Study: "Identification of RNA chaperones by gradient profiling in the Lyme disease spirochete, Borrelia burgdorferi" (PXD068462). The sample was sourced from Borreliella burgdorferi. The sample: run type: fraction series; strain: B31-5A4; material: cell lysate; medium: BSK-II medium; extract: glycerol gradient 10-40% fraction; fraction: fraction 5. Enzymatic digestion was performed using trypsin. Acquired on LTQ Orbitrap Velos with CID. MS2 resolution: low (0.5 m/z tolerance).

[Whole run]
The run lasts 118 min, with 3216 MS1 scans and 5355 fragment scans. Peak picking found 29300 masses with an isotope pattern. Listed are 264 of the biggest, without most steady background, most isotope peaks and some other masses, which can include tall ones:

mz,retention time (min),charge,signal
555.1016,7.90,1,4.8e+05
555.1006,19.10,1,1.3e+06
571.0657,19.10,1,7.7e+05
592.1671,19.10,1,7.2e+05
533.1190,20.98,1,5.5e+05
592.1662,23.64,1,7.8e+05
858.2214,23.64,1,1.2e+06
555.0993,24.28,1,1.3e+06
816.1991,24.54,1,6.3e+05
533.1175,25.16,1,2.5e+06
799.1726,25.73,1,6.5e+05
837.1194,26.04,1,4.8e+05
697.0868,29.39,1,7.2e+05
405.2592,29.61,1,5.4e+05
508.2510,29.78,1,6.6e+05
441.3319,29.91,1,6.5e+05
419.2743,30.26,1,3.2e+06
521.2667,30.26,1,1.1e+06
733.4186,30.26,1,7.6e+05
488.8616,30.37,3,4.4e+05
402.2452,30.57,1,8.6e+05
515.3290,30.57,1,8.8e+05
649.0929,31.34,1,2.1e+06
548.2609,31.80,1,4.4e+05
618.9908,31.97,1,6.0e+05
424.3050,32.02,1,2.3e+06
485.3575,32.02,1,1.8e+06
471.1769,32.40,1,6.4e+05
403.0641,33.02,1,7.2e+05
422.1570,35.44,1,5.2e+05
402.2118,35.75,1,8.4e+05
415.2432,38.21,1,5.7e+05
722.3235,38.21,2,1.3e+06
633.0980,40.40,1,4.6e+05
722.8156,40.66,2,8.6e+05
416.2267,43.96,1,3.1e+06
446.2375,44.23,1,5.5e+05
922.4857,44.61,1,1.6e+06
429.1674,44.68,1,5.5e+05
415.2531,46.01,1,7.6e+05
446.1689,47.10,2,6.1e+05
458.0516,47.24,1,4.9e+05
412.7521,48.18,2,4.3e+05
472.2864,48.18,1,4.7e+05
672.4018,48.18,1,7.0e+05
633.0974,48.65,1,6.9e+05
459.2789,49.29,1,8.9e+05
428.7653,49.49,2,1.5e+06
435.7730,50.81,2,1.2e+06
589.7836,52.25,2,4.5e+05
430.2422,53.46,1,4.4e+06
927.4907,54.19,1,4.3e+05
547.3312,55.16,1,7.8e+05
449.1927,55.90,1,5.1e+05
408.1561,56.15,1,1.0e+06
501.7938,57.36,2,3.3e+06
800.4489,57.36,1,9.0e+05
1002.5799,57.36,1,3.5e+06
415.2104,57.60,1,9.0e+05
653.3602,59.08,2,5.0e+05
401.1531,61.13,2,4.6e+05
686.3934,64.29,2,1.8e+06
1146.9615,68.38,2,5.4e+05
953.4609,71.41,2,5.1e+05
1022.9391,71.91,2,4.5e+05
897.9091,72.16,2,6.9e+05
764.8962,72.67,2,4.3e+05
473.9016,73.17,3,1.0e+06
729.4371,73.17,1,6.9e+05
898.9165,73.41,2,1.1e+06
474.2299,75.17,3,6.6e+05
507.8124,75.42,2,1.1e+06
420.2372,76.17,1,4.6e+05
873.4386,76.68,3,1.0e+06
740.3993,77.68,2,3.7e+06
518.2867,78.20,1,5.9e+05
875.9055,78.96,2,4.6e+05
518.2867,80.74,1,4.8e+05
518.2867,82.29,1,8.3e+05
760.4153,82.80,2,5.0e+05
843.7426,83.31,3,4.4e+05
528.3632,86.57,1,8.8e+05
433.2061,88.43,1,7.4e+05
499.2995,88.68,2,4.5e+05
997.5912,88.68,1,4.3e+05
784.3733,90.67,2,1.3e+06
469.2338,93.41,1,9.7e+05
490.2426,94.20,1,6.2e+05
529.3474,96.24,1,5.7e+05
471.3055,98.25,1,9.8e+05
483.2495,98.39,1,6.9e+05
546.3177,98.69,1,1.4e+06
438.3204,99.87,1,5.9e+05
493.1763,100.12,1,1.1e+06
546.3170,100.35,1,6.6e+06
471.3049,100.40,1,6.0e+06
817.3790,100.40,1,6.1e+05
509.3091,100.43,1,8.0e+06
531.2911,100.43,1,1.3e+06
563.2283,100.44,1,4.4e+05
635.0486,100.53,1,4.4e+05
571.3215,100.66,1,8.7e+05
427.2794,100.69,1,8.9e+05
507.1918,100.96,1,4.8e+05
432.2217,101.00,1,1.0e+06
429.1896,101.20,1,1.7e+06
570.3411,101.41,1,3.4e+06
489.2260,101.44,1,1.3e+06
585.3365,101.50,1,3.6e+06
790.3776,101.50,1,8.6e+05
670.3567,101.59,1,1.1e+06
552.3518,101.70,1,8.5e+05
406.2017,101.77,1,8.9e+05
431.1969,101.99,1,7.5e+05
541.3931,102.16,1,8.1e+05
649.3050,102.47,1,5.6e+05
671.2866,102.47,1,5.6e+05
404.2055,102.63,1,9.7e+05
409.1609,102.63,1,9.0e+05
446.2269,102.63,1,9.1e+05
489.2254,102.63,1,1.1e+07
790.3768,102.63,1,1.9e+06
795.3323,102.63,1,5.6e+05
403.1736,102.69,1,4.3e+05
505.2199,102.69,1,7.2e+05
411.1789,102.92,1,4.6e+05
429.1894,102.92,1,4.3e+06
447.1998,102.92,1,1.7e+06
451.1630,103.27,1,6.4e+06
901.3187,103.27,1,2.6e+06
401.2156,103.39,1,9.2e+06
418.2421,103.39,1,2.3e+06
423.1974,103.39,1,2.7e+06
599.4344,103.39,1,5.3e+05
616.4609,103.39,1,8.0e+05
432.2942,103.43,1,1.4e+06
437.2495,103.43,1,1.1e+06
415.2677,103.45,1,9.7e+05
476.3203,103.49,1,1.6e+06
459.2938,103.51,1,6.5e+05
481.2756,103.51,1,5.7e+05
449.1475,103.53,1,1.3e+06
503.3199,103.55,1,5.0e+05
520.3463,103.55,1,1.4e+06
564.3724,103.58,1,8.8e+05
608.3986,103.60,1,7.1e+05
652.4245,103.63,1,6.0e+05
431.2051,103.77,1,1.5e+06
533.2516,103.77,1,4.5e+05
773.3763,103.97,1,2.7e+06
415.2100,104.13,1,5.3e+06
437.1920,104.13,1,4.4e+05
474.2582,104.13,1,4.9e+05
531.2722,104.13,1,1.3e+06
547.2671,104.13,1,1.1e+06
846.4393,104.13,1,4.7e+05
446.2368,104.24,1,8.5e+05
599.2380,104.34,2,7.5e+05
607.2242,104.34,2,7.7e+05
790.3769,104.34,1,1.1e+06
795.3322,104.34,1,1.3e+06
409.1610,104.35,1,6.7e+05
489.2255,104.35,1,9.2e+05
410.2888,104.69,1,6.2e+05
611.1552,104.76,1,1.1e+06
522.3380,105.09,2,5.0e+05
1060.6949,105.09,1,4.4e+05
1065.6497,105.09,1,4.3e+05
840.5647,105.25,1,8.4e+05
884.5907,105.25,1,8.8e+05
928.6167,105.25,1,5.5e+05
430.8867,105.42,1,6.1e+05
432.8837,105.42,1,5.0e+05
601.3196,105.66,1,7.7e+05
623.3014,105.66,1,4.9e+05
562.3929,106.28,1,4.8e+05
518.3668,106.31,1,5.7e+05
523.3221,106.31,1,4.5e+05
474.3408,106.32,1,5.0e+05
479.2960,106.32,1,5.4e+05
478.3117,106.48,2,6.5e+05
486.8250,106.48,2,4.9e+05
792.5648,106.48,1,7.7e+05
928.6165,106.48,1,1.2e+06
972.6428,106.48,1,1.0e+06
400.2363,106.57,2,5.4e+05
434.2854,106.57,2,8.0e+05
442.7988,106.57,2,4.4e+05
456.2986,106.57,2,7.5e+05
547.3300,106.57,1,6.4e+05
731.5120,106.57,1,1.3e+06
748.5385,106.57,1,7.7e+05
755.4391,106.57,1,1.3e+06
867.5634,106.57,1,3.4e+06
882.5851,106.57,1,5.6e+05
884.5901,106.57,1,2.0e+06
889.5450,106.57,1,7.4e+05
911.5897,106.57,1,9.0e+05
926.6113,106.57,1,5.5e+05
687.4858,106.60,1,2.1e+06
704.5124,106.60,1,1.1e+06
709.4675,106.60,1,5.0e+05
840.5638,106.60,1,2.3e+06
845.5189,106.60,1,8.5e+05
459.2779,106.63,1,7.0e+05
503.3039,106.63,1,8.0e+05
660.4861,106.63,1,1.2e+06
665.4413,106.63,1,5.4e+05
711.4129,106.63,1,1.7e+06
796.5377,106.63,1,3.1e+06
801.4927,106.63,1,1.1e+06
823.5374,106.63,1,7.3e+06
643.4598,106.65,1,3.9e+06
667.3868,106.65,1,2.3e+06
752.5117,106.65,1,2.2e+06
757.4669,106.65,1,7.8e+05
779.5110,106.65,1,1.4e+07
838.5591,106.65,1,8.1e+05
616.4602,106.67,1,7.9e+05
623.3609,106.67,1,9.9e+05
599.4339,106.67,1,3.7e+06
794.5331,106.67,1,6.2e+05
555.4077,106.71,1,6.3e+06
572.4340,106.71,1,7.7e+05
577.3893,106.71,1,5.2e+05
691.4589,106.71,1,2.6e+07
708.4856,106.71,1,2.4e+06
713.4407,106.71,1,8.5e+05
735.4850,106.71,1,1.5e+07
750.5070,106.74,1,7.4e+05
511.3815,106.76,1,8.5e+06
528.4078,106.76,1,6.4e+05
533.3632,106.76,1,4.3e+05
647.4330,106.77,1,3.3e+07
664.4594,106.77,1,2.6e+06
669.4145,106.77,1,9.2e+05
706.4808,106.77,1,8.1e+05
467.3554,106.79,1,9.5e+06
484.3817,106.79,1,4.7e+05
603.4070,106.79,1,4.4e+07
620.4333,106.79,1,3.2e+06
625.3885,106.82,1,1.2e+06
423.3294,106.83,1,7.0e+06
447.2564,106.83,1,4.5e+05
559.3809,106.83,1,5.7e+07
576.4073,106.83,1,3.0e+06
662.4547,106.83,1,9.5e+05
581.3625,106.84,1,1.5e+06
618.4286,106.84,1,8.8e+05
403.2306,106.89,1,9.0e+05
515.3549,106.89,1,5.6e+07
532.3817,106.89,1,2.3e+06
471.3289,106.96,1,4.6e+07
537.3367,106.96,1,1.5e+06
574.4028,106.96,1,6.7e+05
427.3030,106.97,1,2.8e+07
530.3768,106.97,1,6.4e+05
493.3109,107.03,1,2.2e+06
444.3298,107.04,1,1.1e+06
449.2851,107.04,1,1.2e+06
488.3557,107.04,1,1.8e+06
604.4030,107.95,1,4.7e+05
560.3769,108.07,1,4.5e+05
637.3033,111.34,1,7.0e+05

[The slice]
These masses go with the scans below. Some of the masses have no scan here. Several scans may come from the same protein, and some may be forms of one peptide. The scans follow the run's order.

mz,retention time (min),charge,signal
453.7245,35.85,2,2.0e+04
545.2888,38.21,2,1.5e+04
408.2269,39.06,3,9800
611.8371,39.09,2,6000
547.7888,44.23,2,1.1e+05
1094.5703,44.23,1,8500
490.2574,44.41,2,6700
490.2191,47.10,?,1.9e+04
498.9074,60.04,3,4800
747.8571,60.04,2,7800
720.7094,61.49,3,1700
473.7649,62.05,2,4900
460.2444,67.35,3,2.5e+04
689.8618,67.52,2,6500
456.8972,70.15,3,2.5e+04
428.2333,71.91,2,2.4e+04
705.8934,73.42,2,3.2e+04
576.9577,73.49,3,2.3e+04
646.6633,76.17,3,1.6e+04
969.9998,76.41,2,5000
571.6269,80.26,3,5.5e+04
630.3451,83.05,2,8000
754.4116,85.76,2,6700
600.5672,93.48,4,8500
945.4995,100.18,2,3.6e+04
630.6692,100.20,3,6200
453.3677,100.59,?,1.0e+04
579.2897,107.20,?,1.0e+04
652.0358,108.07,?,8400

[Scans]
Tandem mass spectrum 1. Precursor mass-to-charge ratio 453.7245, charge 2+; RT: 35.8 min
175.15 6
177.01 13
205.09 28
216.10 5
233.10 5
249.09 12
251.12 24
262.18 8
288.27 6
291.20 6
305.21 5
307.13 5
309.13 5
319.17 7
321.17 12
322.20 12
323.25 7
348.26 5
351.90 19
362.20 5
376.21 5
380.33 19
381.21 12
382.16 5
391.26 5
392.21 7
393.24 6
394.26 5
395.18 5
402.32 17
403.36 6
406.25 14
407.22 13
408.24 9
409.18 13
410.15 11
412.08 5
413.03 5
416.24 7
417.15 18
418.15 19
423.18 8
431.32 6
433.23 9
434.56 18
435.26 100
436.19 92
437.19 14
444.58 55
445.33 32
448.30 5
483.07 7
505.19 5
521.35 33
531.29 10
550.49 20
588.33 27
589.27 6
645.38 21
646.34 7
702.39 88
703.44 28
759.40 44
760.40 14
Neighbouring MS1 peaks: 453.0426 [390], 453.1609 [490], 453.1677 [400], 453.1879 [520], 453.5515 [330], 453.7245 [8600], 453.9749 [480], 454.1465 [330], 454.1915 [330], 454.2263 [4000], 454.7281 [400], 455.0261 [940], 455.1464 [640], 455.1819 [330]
Ions assigned:
  175.15 y1
  288.27 y2
  402.32 y3
  531.29 y4
  588.33 y5
  645.38 y6
  702.39 y7
  351.90 y7++
  759.40 y8
  380.33 y8++
  205.09 b2
  262.18 b3
  319.17 b4
  376.21 b5
  505.19 b6
  291.20 a4
  444.58 parent-H2O++
  403.36 y3 isotope
  589.27 y5 isotope
  646.34 y6 isotope
  703.44 y7 isotope
  760.40 y8 isotope
Assignment: FGGGGENIR, 99%

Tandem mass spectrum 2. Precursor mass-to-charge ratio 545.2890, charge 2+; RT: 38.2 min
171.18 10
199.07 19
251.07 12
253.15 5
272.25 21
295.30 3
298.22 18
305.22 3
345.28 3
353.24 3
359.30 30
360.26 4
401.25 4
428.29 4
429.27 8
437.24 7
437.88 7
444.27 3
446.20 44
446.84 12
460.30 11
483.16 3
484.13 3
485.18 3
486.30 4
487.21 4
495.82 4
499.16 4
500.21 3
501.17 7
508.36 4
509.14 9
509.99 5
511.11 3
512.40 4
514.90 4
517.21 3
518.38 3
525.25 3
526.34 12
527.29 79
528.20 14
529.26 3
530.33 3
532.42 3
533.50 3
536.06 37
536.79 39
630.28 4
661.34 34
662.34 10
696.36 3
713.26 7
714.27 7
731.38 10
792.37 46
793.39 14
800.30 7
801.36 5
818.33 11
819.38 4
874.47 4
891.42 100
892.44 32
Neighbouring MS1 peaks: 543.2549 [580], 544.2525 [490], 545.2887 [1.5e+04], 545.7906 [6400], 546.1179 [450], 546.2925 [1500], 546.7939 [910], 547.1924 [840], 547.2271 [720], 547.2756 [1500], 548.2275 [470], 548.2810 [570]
Ions assigned:
  272.25 y2
  359.30 y3
  460.30 y4
  661.34 y6
  792.37 y7
  891.42 y8
  446.20 y8++
  199.07 b2
  298.22 b3
  429.27 b4
  630.28 b6
  731.38 b7
  818.33 b8
  530.33 y5-NH3
  874.47 y8-NH3
  525.25 b5-H2O
  526.34 b5-NH3
  714.27 b7-NH3
  800.30 b8-H2O
  171.18 a2
  401.25 a4
  536.06 parent-H2O++
  360.26 y3 isotope
  662.34 y6 isotope
  793.39 y7 isotope
  819.38 b8 isotope
  892.44 y8 isotope
Assignment: VVVMNSTSPR, 99%

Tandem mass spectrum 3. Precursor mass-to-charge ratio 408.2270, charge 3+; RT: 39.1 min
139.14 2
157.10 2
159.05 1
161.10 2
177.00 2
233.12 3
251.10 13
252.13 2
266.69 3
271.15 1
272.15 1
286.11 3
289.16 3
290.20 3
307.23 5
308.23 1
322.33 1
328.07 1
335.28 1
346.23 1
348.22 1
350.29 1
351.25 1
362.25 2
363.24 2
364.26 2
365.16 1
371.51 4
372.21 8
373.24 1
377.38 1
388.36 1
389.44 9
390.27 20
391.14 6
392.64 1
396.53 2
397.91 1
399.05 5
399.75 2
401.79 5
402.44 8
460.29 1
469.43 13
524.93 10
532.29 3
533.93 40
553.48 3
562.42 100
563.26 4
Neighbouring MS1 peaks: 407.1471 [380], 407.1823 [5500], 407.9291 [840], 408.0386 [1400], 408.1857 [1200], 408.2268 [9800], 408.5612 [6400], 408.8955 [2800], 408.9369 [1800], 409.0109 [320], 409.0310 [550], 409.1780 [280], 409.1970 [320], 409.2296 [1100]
Ions assigned:
  532.29 y5
  266.69 y5++
  469.43 y8++
  533.93 y9++
  562.42 y10++
  157.10 b2
  286.11 b3
  399.05 b4
  524.93 y9-H2O++
  402.44 parent-H2O+++
Assignment: VGEIYEGTVKK, 90%

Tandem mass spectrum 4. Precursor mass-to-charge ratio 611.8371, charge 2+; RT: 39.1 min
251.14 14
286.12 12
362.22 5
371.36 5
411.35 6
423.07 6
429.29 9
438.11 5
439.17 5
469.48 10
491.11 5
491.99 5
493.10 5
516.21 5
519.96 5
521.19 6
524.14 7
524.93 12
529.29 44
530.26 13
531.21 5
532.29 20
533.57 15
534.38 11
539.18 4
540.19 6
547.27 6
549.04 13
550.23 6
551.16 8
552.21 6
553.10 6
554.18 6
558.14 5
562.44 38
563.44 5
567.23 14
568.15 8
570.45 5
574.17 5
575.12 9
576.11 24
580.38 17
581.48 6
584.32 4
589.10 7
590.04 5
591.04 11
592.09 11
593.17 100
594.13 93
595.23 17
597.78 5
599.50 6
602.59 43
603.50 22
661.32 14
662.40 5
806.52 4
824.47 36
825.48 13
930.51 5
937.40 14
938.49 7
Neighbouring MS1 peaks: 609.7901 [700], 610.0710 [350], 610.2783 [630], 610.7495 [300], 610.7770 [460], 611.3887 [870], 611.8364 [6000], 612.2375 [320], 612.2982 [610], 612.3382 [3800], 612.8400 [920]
Same neutral mass as scan 3, at another charge and at about the same time. The peaks in common include that scan's b3, y5, y8++ and y10++.
Ions assigned:
  532.29 y5
  661.32 y6
  824.47 y7
  937.40 y8
  469.48 y8++
  562.44 y10++
  286.12 b3
  524.93 y9-H2O++
  930.51 b9-H2O
  602.59 parent-H2O++
  662.40 y6 isotope
  825.48 y7 isotope
  938.49 y8 isotope
Assignment: VGEIYEGTVKK, 99%

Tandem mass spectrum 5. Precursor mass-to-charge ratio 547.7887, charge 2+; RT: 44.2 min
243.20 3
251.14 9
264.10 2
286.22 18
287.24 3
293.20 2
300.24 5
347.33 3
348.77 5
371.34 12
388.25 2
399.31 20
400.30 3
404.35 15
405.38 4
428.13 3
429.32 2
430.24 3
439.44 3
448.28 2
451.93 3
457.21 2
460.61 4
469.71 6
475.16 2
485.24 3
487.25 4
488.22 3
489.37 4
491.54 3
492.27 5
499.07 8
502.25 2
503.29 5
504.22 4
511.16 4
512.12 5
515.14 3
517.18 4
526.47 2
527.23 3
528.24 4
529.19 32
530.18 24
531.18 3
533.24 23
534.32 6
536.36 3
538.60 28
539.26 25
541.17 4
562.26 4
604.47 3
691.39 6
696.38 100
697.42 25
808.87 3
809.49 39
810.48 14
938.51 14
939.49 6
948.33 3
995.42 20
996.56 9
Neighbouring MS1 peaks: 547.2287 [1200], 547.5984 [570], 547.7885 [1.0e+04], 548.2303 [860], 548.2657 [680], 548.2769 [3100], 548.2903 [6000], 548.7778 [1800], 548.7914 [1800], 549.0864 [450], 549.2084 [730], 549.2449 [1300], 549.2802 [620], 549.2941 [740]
Relative to scan 3, the neutral mass is about 128.10 Da lighter. Recurring here: that scan's b3 and b4. Moved by the same mass: that scan's y5 to 404.35 (y4 here).
Ions assigned:
  347.33 y3
  404.35 y4
  533.24 y5
  696.38 y6
  348.77 y6++
  809.49 y7
  938.51 y8
  995.42 y9
  286.22 b3
  399.31 b4
  562.26 b5
  691.39 b6
  371.34 a4
  538.60 parent-H2O++
  400.30 b4 isotope
  697.42 y6 isotope
  810.48 y7 isotope
  939.49 y8 isotope
  996.56 y9 isotope
Assignment: VGEIYEGTVK, 99%

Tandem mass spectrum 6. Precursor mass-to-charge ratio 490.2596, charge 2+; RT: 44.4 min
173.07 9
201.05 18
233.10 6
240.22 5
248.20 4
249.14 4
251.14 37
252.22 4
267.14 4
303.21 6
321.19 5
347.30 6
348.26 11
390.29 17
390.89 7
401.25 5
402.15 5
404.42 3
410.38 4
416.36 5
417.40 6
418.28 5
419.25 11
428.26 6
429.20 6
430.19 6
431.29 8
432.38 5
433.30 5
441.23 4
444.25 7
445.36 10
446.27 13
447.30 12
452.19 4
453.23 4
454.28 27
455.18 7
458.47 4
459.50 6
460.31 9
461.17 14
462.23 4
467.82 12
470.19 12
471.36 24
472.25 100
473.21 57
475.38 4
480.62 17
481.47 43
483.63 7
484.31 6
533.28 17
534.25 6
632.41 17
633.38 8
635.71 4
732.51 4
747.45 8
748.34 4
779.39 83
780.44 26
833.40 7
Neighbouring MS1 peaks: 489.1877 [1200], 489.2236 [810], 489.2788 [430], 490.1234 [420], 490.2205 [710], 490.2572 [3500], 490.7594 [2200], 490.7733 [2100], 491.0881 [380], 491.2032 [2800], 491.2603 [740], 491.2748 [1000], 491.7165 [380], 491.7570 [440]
Ions assigned: no ion series assigned
Assignment: none found

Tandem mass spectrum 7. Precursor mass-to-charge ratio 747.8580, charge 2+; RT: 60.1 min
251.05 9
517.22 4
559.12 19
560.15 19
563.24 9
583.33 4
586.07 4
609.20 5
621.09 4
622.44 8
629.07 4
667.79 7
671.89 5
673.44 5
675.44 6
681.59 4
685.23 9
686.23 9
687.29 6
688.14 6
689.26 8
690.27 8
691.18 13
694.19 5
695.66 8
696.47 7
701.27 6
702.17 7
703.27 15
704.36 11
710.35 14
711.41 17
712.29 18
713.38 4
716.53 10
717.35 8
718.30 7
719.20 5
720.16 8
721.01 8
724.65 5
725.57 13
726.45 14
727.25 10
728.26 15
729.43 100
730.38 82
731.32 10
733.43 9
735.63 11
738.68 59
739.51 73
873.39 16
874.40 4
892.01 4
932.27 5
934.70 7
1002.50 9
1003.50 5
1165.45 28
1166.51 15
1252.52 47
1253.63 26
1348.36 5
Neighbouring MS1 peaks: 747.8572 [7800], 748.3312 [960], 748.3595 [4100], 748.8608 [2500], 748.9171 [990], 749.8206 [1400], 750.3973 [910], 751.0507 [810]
Ions assigned:
  563.24 y5
  710.35 y6
  873.39 y7
  1002.50 y8
  1165.45 y9
  583.33 y9++
  1252.52 y10
  622.44 b5
  932.27 b7
  738.68 parent-H2O++
  874.40 y7 isotope
  1003.50 y8 isotope
  1166.51 y9 isotope
  1253.63 y10 isotope
Assignment: NKSYEYFSSLEK, 99%

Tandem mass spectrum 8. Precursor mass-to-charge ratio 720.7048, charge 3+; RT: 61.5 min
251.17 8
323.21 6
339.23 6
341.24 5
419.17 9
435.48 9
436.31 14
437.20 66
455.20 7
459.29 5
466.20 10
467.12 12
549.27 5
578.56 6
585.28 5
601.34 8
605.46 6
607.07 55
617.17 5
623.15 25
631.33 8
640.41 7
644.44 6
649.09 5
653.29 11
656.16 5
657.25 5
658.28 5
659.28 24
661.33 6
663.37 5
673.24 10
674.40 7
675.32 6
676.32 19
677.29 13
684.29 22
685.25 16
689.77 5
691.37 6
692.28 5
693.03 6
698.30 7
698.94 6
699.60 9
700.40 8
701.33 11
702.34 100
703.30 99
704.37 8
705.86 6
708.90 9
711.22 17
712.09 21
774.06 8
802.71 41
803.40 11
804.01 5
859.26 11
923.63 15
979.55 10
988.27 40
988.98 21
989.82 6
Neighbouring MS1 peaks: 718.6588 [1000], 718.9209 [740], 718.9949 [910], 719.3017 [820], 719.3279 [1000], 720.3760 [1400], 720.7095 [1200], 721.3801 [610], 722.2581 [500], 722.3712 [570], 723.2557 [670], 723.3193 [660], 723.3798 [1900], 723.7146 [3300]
Ions assigned:
  631.33 y5
  802.71 y13++
  859.26 y14++
  988.27 y16++
  701.33 b12++
  979.55 y16-H2O++
Assignment: AIEELGYYHPVEKQN[Deamidated]QIK, 30%; alternatively AIEELGYYHPVEKQ[Deamidated]NQIK, 30%; alternatively AIEELGYYHPVEKQNQ[Deamidated]IK, 20%; alternatively AIEELGYYHPVEKQNQIK picked at isotope +1, 10%

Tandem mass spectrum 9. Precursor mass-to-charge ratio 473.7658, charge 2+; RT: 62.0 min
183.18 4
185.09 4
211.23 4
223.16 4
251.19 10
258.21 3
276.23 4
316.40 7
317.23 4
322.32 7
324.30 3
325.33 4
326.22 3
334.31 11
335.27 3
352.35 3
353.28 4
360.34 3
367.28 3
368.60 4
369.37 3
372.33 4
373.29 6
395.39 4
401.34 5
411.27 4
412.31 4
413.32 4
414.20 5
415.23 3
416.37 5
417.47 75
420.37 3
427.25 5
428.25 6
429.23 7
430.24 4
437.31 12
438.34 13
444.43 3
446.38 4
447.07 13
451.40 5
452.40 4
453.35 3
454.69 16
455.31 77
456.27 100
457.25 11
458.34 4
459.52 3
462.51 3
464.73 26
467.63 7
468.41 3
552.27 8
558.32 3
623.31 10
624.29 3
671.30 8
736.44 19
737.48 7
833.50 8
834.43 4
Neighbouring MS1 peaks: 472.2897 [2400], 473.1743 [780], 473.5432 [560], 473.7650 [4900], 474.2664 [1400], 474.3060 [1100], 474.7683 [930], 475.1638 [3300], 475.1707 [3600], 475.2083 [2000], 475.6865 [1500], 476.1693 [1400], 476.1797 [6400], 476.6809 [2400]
Ions assigned:
  276.23 y2
  552.27 y4
  623.31 y5
  736.44 y6
  833.50 y7
  417.47 y7++
  211.23 b2
  324.30 b3
  395.39 b4
  671.30 b6
  258.21 y2-H2O
  183.18 a2
  367.28 a4
  464.73 parent-H2O++
  624.29 y5 isotope
  737.48 y6 isotope
  834.43 y7 isotope
Assignment: LPLAFEEK, 98%

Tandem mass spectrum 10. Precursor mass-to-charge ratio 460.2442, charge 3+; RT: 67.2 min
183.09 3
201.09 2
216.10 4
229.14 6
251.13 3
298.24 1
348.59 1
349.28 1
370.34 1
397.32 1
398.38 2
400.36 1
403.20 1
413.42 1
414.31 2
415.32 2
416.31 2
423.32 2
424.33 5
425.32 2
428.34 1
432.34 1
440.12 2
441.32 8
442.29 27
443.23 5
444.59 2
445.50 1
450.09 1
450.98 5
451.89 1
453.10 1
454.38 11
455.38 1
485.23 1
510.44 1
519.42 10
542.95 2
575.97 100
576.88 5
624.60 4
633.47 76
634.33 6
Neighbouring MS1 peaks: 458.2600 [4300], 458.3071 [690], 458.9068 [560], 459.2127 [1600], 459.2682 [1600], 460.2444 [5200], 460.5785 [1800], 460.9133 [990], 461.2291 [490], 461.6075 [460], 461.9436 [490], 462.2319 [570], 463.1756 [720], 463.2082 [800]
Ions assigned:
  519.42 y8++
  575.97 y9++
  633.47 y10++
  229.14 b2
  201.09 a2
  454.38 parent-H2O+++
Assignment: IDLEIVRDKDY, 99%

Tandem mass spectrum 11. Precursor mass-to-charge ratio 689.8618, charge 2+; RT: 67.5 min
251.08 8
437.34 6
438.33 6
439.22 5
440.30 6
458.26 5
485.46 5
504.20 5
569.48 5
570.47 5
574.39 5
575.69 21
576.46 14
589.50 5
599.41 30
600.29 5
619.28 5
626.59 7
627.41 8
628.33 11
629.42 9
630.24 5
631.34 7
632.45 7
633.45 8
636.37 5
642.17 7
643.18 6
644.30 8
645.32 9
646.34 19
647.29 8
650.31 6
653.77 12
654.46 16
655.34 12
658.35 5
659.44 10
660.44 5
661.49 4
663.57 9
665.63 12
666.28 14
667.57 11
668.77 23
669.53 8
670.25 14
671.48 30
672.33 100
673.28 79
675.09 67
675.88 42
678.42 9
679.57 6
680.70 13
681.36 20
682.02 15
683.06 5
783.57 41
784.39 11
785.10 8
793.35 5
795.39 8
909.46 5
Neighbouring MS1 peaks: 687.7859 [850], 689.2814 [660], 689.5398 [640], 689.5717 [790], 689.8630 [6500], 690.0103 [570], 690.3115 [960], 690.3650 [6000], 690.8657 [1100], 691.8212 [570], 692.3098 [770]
Ions assigned:
  795.39 y6
  633.45 y10++
  678.42 y5-H2O
  680.70 parent-H2O++
Assignment: IDLEIVRDKDY, 90%

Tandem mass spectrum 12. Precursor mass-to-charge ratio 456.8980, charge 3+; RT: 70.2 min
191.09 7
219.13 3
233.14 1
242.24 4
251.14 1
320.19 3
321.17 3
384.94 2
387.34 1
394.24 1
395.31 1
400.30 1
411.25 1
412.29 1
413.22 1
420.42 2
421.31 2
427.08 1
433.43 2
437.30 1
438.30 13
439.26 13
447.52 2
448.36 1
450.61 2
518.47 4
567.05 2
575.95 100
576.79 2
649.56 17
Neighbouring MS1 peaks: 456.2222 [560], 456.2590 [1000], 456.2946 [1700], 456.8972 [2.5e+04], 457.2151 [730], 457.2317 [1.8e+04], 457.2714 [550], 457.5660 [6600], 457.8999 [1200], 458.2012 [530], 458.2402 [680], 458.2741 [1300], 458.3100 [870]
Ions assigned:
  518.47 y8++
  575.95 y9++
  649.56 y10++
  433.43 y10+++
  219.13 b2
  191.09 a2
Assignment: AFDDFEKEIVR, 98%

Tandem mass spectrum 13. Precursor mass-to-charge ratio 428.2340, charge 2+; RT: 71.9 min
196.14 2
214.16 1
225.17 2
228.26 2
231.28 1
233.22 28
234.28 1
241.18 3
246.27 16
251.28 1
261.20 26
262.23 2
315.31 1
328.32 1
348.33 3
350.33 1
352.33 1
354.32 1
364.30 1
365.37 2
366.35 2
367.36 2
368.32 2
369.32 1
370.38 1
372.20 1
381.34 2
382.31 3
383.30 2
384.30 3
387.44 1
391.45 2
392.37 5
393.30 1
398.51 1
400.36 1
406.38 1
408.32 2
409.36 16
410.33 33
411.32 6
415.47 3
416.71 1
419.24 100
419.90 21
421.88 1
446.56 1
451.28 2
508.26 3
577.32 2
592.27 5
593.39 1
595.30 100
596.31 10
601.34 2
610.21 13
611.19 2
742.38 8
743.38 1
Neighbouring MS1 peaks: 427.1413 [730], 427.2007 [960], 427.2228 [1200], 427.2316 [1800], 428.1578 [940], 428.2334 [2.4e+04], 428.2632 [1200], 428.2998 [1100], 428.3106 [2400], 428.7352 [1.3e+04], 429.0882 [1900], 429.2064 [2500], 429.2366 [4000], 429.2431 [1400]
Ions assigned:
  246.27 y2
  508.26 y4
  595.30 y5
  742.38 y6
  261.20 b2
  348.33 b3
  610.21 b5
  592.27 b5-H2O
  233.22 a2
  419.24 parent-H2O++
  593.39 b5-H2O isotope
  596.31 y5 isotope
  611.19 b5 isotope
  743.38 y6 isotope
Assignment: LFSFDVK, 90%

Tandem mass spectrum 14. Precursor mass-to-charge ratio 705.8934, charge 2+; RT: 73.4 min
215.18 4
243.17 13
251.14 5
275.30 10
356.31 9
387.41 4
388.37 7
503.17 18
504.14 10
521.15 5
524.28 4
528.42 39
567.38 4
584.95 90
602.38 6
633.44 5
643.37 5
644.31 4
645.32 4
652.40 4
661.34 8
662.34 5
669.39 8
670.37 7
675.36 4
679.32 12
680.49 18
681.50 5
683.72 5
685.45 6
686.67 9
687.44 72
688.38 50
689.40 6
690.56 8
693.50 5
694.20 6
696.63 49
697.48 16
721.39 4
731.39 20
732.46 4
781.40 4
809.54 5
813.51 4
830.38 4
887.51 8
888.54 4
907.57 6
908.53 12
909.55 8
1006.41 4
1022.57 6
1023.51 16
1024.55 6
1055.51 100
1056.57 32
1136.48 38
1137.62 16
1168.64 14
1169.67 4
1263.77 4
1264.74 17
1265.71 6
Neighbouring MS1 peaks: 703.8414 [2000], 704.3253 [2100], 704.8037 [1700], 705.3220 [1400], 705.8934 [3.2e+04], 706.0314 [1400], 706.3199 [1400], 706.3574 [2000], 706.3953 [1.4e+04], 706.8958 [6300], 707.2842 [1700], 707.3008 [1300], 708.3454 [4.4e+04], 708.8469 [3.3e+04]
Ions assigned:
  275.30 y2
  388.37 y3
  503.17 y4
  602.38 y5
  731.39 y6
  830.38 y7
  887.51 y8
  1055.51 y10
  528.42 y10++
  1168.64 y11
  584.95 y11++
  243.17 b2
  356.31 b3
  524.28 b5
  680.49 b7
  809.54 b8
  908.53 b9
  1023.51 b10
  1136.48 b11
  1264.74 b12
  813.51 y7-NH3
  215.18 a2
  652.40 a7
  696.63 parent-H2O++
  681.50 b7 isotope
  732.46 y6 isotope
  888.54 y8 isotope
  909.55 b9 isotope
  1024.55 b10 isotope
  1056.57 y10 isotope
  1137.62 b11 isotope
  1169.67 y11 isotope
  1265.71 b12 isotope
Assignment: LELPAGVEVDIKQ, 99%

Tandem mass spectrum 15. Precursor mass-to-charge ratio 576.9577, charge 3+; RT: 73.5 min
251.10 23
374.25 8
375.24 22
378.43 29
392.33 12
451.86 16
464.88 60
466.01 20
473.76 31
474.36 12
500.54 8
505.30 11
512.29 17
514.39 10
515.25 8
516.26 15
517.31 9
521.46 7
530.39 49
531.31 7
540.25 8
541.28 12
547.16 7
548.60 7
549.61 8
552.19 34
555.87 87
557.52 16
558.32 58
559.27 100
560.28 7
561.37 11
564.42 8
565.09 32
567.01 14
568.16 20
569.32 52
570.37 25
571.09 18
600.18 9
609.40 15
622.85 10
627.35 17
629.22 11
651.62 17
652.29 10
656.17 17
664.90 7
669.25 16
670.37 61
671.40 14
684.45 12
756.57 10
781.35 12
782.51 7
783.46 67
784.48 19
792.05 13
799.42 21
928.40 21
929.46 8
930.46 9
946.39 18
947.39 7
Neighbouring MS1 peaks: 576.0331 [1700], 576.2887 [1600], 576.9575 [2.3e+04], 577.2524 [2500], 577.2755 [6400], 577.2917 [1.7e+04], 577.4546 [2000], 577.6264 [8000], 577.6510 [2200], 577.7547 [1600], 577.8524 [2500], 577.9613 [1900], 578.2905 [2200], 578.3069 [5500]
Ions assigned:
  512.29 y4
  569.32 y5
  670.37 y6
  799.42 y7
  946.39 y8
  473.76 y8++
  684.45 b6
  783.46 b7
  392.33 b7++
  930.46 b8
  530.39 b9++
  609.40 b11++
  756.57 b13++
  792.05 b14++
  521.46 b9-H2O++
  570.37 y5 isotope
  671.40 y6 isotope
  784.48 b7 isotope
  947.39 y8 isotope
Assignment: IGRDELVFETGFM[Oxidation]AK, 99%

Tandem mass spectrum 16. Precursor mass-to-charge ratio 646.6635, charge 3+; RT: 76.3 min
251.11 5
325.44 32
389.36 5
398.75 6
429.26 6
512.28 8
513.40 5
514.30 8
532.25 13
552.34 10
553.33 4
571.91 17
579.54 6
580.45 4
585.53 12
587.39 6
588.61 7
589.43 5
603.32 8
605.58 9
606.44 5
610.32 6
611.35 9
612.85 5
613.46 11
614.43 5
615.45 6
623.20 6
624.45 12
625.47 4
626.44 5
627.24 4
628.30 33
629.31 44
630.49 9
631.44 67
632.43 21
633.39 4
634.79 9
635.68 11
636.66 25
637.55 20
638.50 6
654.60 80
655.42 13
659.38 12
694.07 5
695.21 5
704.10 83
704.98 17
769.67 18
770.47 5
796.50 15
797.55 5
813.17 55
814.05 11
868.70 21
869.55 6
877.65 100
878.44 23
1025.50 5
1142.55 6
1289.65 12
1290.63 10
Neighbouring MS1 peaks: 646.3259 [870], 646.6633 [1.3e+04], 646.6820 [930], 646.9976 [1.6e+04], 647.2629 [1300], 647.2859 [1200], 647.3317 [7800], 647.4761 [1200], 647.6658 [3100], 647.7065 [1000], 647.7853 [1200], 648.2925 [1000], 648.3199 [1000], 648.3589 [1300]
Ions assigned:
  389.36 y3
  552.34 y4
  325.44 y5++
  796.50 y6
  1025.50 y8
  654.60 y11++
  704.10 y12++
  769.67 y13++
  813.17 y14++
  877.65 y15++
  585.53 y15+++
  623.20 y16+++
  532.25 b5
  631.44 b6
  1142.55 b11
  571.91 b11++
  1289.65 b12
  694.07 b13++
  868.70 y15-H2O++
  613.46 b6-H2O
  603.32 a6
  514.30 b10++ or b5-H2O
  553.33 y4 isotope
  614.43 b6-H2O isotope
  632.43 b6 isotope
  797.55 y6 isotope
  1290.63 b12 isotope
Assignment: ALESMVPGKNDFPYTIR, 99%

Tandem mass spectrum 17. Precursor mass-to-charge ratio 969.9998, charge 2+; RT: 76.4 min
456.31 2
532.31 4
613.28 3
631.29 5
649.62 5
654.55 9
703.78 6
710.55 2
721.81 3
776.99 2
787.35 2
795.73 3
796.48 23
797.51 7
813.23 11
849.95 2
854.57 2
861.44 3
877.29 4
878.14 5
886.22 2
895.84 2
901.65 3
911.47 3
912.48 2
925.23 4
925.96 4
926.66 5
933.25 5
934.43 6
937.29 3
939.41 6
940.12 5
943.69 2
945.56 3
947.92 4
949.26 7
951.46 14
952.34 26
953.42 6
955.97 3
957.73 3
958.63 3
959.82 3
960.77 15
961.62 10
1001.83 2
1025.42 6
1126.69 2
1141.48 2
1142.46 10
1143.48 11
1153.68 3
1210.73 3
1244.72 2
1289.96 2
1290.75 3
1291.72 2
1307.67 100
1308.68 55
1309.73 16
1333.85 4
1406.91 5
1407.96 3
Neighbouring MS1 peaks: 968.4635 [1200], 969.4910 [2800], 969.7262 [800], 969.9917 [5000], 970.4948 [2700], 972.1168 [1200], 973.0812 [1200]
Ions assigned:
  796.48 y6
  911.47 y7
  1025.42 y8
  1153.68 y9
  1210.73 y10
  1307.67 y11
  654.55 y11++
  813.23 y14++
  532.31 b5
  1142.46 b11
  613.28 b6-H2O
  960.77 parent-H2O++
  797.51 y6 isotope
  1308.68 y11 isotope
Assignment: ALESMVPGKNDFPYTIR picked at isotope +1, 99%

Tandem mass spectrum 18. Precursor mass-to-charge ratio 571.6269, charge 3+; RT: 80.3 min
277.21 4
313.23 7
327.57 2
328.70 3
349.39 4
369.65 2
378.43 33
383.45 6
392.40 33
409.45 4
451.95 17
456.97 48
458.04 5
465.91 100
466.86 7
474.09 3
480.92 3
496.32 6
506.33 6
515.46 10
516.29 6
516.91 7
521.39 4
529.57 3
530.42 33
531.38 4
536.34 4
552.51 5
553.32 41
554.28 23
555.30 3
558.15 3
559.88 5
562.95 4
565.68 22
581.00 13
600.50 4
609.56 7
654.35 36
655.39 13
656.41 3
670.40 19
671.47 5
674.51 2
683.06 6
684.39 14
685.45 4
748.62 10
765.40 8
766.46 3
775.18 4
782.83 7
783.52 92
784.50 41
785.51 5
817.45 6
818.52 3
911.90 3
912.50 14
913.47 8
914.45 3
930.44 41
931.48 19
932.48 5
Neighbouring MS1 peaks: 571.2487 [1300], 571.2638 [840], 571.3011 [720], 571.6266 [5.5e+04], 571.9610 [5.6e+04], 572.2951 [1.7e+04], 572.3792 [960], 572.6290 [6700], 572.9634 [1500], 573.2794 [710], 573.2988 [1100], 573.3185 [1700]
Against scan 15, this peptide measures about 15.99 Da lighter. The peaks in common include scan 15's b6 and b9++. Shifted by that mass, divided by the ion's charge: scan 15's b13++ to 748.62, y4 to 496.32, y5 to 553.32, y6 to 654.35, y8 to 930.44.
Ions assigned:
  496.32 y4
  553.32 y5
  654.35 y6
  930.44 y8
  515.46 y9++
  684.39 b6
  530.42 b9++
  581.00 b10++
  748.62 b13++
  392.40 y7++ or b7++
  456.97 b8-H2O++ or y8-H2O++
  465.91 y8++ or b8++
  783.52 b7 or y7
  912.50 b8-H2O or y8-H2O
  565.68 parent-H2O+++
  655.39 y6 isotope
  685.45 b6 isotope
  931.48 y8 isotope
Assignment: IGRDELVFETGFMAK, 99%

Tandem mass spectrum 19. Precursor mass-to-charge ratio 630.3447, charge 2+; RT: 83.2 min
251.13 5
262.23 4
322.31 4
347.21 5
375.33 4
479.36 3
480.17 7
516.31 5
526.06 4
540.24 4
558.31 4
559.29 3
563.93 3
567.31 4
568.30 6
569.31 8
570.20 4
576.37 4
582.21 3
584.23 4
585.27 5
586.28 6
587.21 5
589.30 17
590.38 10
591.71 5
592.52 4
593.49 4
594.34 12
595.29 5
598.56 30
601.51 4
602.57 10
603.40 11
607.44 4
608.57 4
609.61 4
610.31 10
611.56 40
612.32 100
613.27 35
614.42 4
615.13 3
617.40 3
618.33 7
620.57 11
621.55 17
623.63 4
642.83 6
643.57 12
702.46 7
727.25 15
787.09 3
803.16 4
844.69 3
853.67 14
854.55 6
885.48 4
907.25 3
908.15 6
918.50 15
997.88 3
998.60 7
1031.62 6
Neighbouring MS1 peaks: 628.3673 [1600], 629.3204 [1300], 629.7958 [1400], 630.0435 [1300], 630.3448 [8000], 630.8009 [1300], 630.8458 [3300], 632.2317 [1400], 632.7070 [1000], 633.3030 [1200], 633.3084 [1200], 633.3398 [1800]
Ions assigned:
  262.23 y2
  375.33 y3
  603.40 y5
  702.46 y6
  918.50 y8
  1031.62 y9
  558.31 b5
  885.48 b8
  998.60 b9
  540.24 b5-H2O
  621.55 parent-H2O++
Assignment: DIISEVDILSR, 90%

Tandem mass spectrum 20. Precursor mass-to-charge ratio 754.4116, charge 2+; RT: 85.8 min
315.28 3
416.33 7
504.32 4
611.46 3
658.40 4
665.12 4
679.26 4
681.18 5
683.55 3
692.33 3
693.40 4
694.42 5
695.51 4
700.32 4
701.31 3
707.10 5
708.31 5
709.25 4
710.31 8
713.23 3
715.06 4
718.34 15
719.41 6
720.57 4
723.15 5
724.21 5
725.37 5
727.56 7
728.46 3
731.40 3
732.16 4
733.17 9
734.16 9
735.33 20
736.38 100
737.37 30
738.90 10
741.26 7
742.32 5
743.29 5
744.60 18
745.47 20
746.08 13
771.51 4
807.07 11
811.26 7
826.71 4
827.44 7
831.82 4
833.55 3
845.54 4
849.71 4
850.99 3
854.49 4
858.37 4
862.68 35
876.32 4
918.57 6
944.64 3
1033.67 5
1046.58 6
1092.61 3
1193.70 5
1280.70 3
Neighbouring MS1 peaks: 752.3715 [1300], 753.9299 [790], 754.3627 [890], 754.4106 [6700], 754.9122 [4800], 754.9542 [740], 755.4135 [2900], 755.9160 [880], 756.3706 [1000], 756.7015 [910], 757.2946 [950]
Ions assigned:
  416.33 y4
  658.40 y6
  771.51 y7
  918.57 y8
  1046.58 y10
  1280.70 y12
  1092.61 b10
  833.55 b8-NH3
  745.47 parent-H2O++
Assignment: INSFGAFIELTPAK, 99%

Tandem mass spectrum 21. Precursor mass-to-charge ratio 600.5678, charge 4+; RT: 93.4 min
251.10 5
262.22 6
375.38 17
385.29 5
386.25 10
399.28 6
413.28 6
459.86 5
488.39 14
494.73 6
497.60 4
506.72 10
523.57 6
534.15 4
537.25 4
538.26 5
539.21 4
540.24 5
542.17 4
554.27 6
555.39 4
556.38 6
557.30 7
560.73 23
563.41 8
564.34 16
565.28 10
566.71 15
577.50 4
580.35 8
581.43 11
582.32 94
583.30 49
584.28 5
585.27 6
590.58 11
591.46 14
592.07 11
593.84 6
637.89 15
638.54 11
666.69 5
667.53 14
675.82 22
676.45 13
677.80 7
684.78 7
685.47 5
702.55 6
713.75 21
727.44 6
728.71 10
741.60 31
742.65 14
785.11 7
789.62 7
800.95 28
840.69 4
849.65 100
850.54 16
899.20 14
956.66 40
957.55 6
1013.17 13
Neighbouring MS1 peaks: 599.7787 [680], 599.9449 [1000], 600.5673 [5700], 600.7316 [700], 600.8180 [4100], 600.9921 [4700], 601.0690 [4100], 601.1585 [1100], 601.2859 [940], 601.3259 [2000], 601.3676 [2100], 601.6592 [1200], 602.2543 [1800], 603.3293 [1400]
Compared with scan 19, the neutral mass is about 1139.57 Da heavier. Recurring here: that scan's y2, y3 and y6.
Ions assigned:
  262.22 y2
  375.38 y3
  488.39 y4
  702.55 y6
  459.86 y8++
  591.46 y15+++
  728.71 y19+++
  741.60 b13++
  785.11 b14++
  849.65 b15++
  899.20 b16++
  956.66 b17++
  1013.17 b18++
  713.75 b19+++
  413.28 b4-NH3
  675.82 b18+++ or b12-H2O++
Assignment: TDGRTPNEIRDIISEVDILSR, 99%

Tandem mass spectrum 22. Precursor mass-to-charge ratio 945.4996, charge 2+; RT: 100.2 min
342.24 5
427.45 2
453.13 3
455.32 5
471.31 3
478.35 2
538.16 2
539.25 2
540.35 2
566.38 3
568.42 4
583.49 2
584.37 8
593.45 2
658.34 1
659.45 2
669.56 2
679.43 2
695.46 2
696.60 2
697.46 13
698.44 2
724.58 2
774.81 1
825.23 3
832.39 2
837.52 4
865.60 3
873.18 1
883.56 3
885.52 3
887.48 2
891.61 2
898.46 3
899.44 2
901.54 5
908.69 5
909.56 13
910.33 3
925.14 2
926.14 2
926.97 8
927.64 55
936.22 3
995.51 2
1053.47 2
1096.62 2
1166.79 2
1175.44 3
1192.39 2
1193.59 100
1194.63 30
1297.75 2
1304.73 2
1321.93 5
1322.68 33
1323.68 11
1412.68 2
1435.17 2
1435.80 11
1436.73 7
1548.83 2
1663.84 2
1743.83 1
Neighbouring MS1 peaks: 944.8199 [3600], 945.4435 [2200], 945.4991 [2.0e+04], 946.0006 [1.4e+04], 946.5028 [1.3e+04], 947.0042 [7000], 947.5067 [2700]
Ions assigned:
  478.35 y4
  724.58 y6
  837.52 y7
  995.51 y9
  1193.59 y11
  1322.68 y12
  1435.80 y13
  1548.83 y14
  1663.84 y15
  832.39 y15++
  342.24 b3
  455.32 b4
  568.42 b5
  697.46 b6
  1166.79 b11
  1297.75 b12
  891.61 y8-NH3
  1304.73 y12-H2O
  679.43 b6-H2O
  698.44 b6 isotope
  1194.63 y11 isotope
  1323.68 y12 isotope
  1436.73 y13 isotope
Assignment: LIDILEPTSALMDSLMK, 99%

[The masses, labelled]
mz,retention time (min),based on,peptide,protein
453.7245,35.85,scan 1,FGGGGENIR,pnp
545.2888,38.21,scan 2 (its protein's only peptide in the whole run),VVVMNSTSPR,rpsP (rests on one peptide)
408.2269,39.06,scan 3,VGEIYEGTVKK,pnp
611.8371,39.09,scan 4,VGEIYEGTVKK,pnp
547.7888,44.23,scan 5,VGEIYEGTVK,pnp
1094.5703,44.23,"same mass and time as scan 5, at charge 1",VGEIYEGTVK,pnp
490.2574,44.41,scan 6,unknown,-
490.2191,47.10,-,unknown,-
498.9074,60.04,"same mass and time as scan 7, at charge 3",NKSYEYFSSLEK,pnp
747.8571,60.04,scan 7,NKSYEYFSSLEK,pnp
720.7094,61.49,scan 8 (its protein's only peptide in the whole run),AIEELGYYHPVEKQN[Deamidated]QIK (modification uncertain),rpsP (rests on one peptide)
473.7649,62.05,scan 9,LPLAFEEK,pnp
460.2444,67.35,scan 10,IDLEIVRDKDY,pnp
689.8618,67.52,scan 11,IDLEIVRDKDY,pnp
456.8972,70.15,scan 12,AFDDFEKEIVR,pnp
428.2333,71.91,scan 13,LFSFDVK,rpsJ
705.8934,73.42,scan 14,LELPAGVEVDIKQ,rpsJ
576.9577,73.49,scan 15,IGRDELVFETGFM[Oxidation]AK,pnp
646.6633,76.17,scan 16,ALESMVPGKNDFPYTIR,pnp
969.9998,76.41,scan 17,ALESMVPGKNDFPYTIR picked at isotope +1,pnp
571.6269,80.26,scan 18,IGRDELVFETGFMAK,pnp
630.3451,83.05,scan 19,DIISEVDILSR,pnp
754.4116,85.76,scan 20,INSFGAFIELTPAK,pnp
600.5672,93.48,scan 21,TDGRTPNEIRDIISEVDILSR,pnp
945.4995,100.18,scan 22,LIDILEPTSALMDSLMK,rpsJ
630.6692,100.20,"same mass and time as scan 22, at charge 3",LIDILEPTSALMDSLMK,rpsJ
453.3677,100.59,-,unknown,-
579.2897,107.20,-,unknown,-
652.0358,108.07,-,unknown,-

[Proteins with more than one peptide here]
- Scans 1, 3, 4, 5, 7, 9, 10, 11, 12, 15, 16, 17, 18, 19, 20 and 21: 12 peptides of Polyribonucleotide nucleotidyltransferase (pnp, O51745). These scans cover residues 3-17, 224-231, 268-279, 291-301, 311-331, 404-420, 615-639, 668-676 and 706-716 of its 716 residues.
- Scans 2 and 8: 2 peptides of Small ribosomal subunit protein bS16 (rpsP, O51638). These scans cover residues 20-29 and 33-50 of its 86 residues.
- Scans 13, 14 and 22: 3 peptides of Small ribosomal subunit protein uS10 (rpsJ, P94266). These scans cover residues 11-17 and 74-103 of its 103 residues.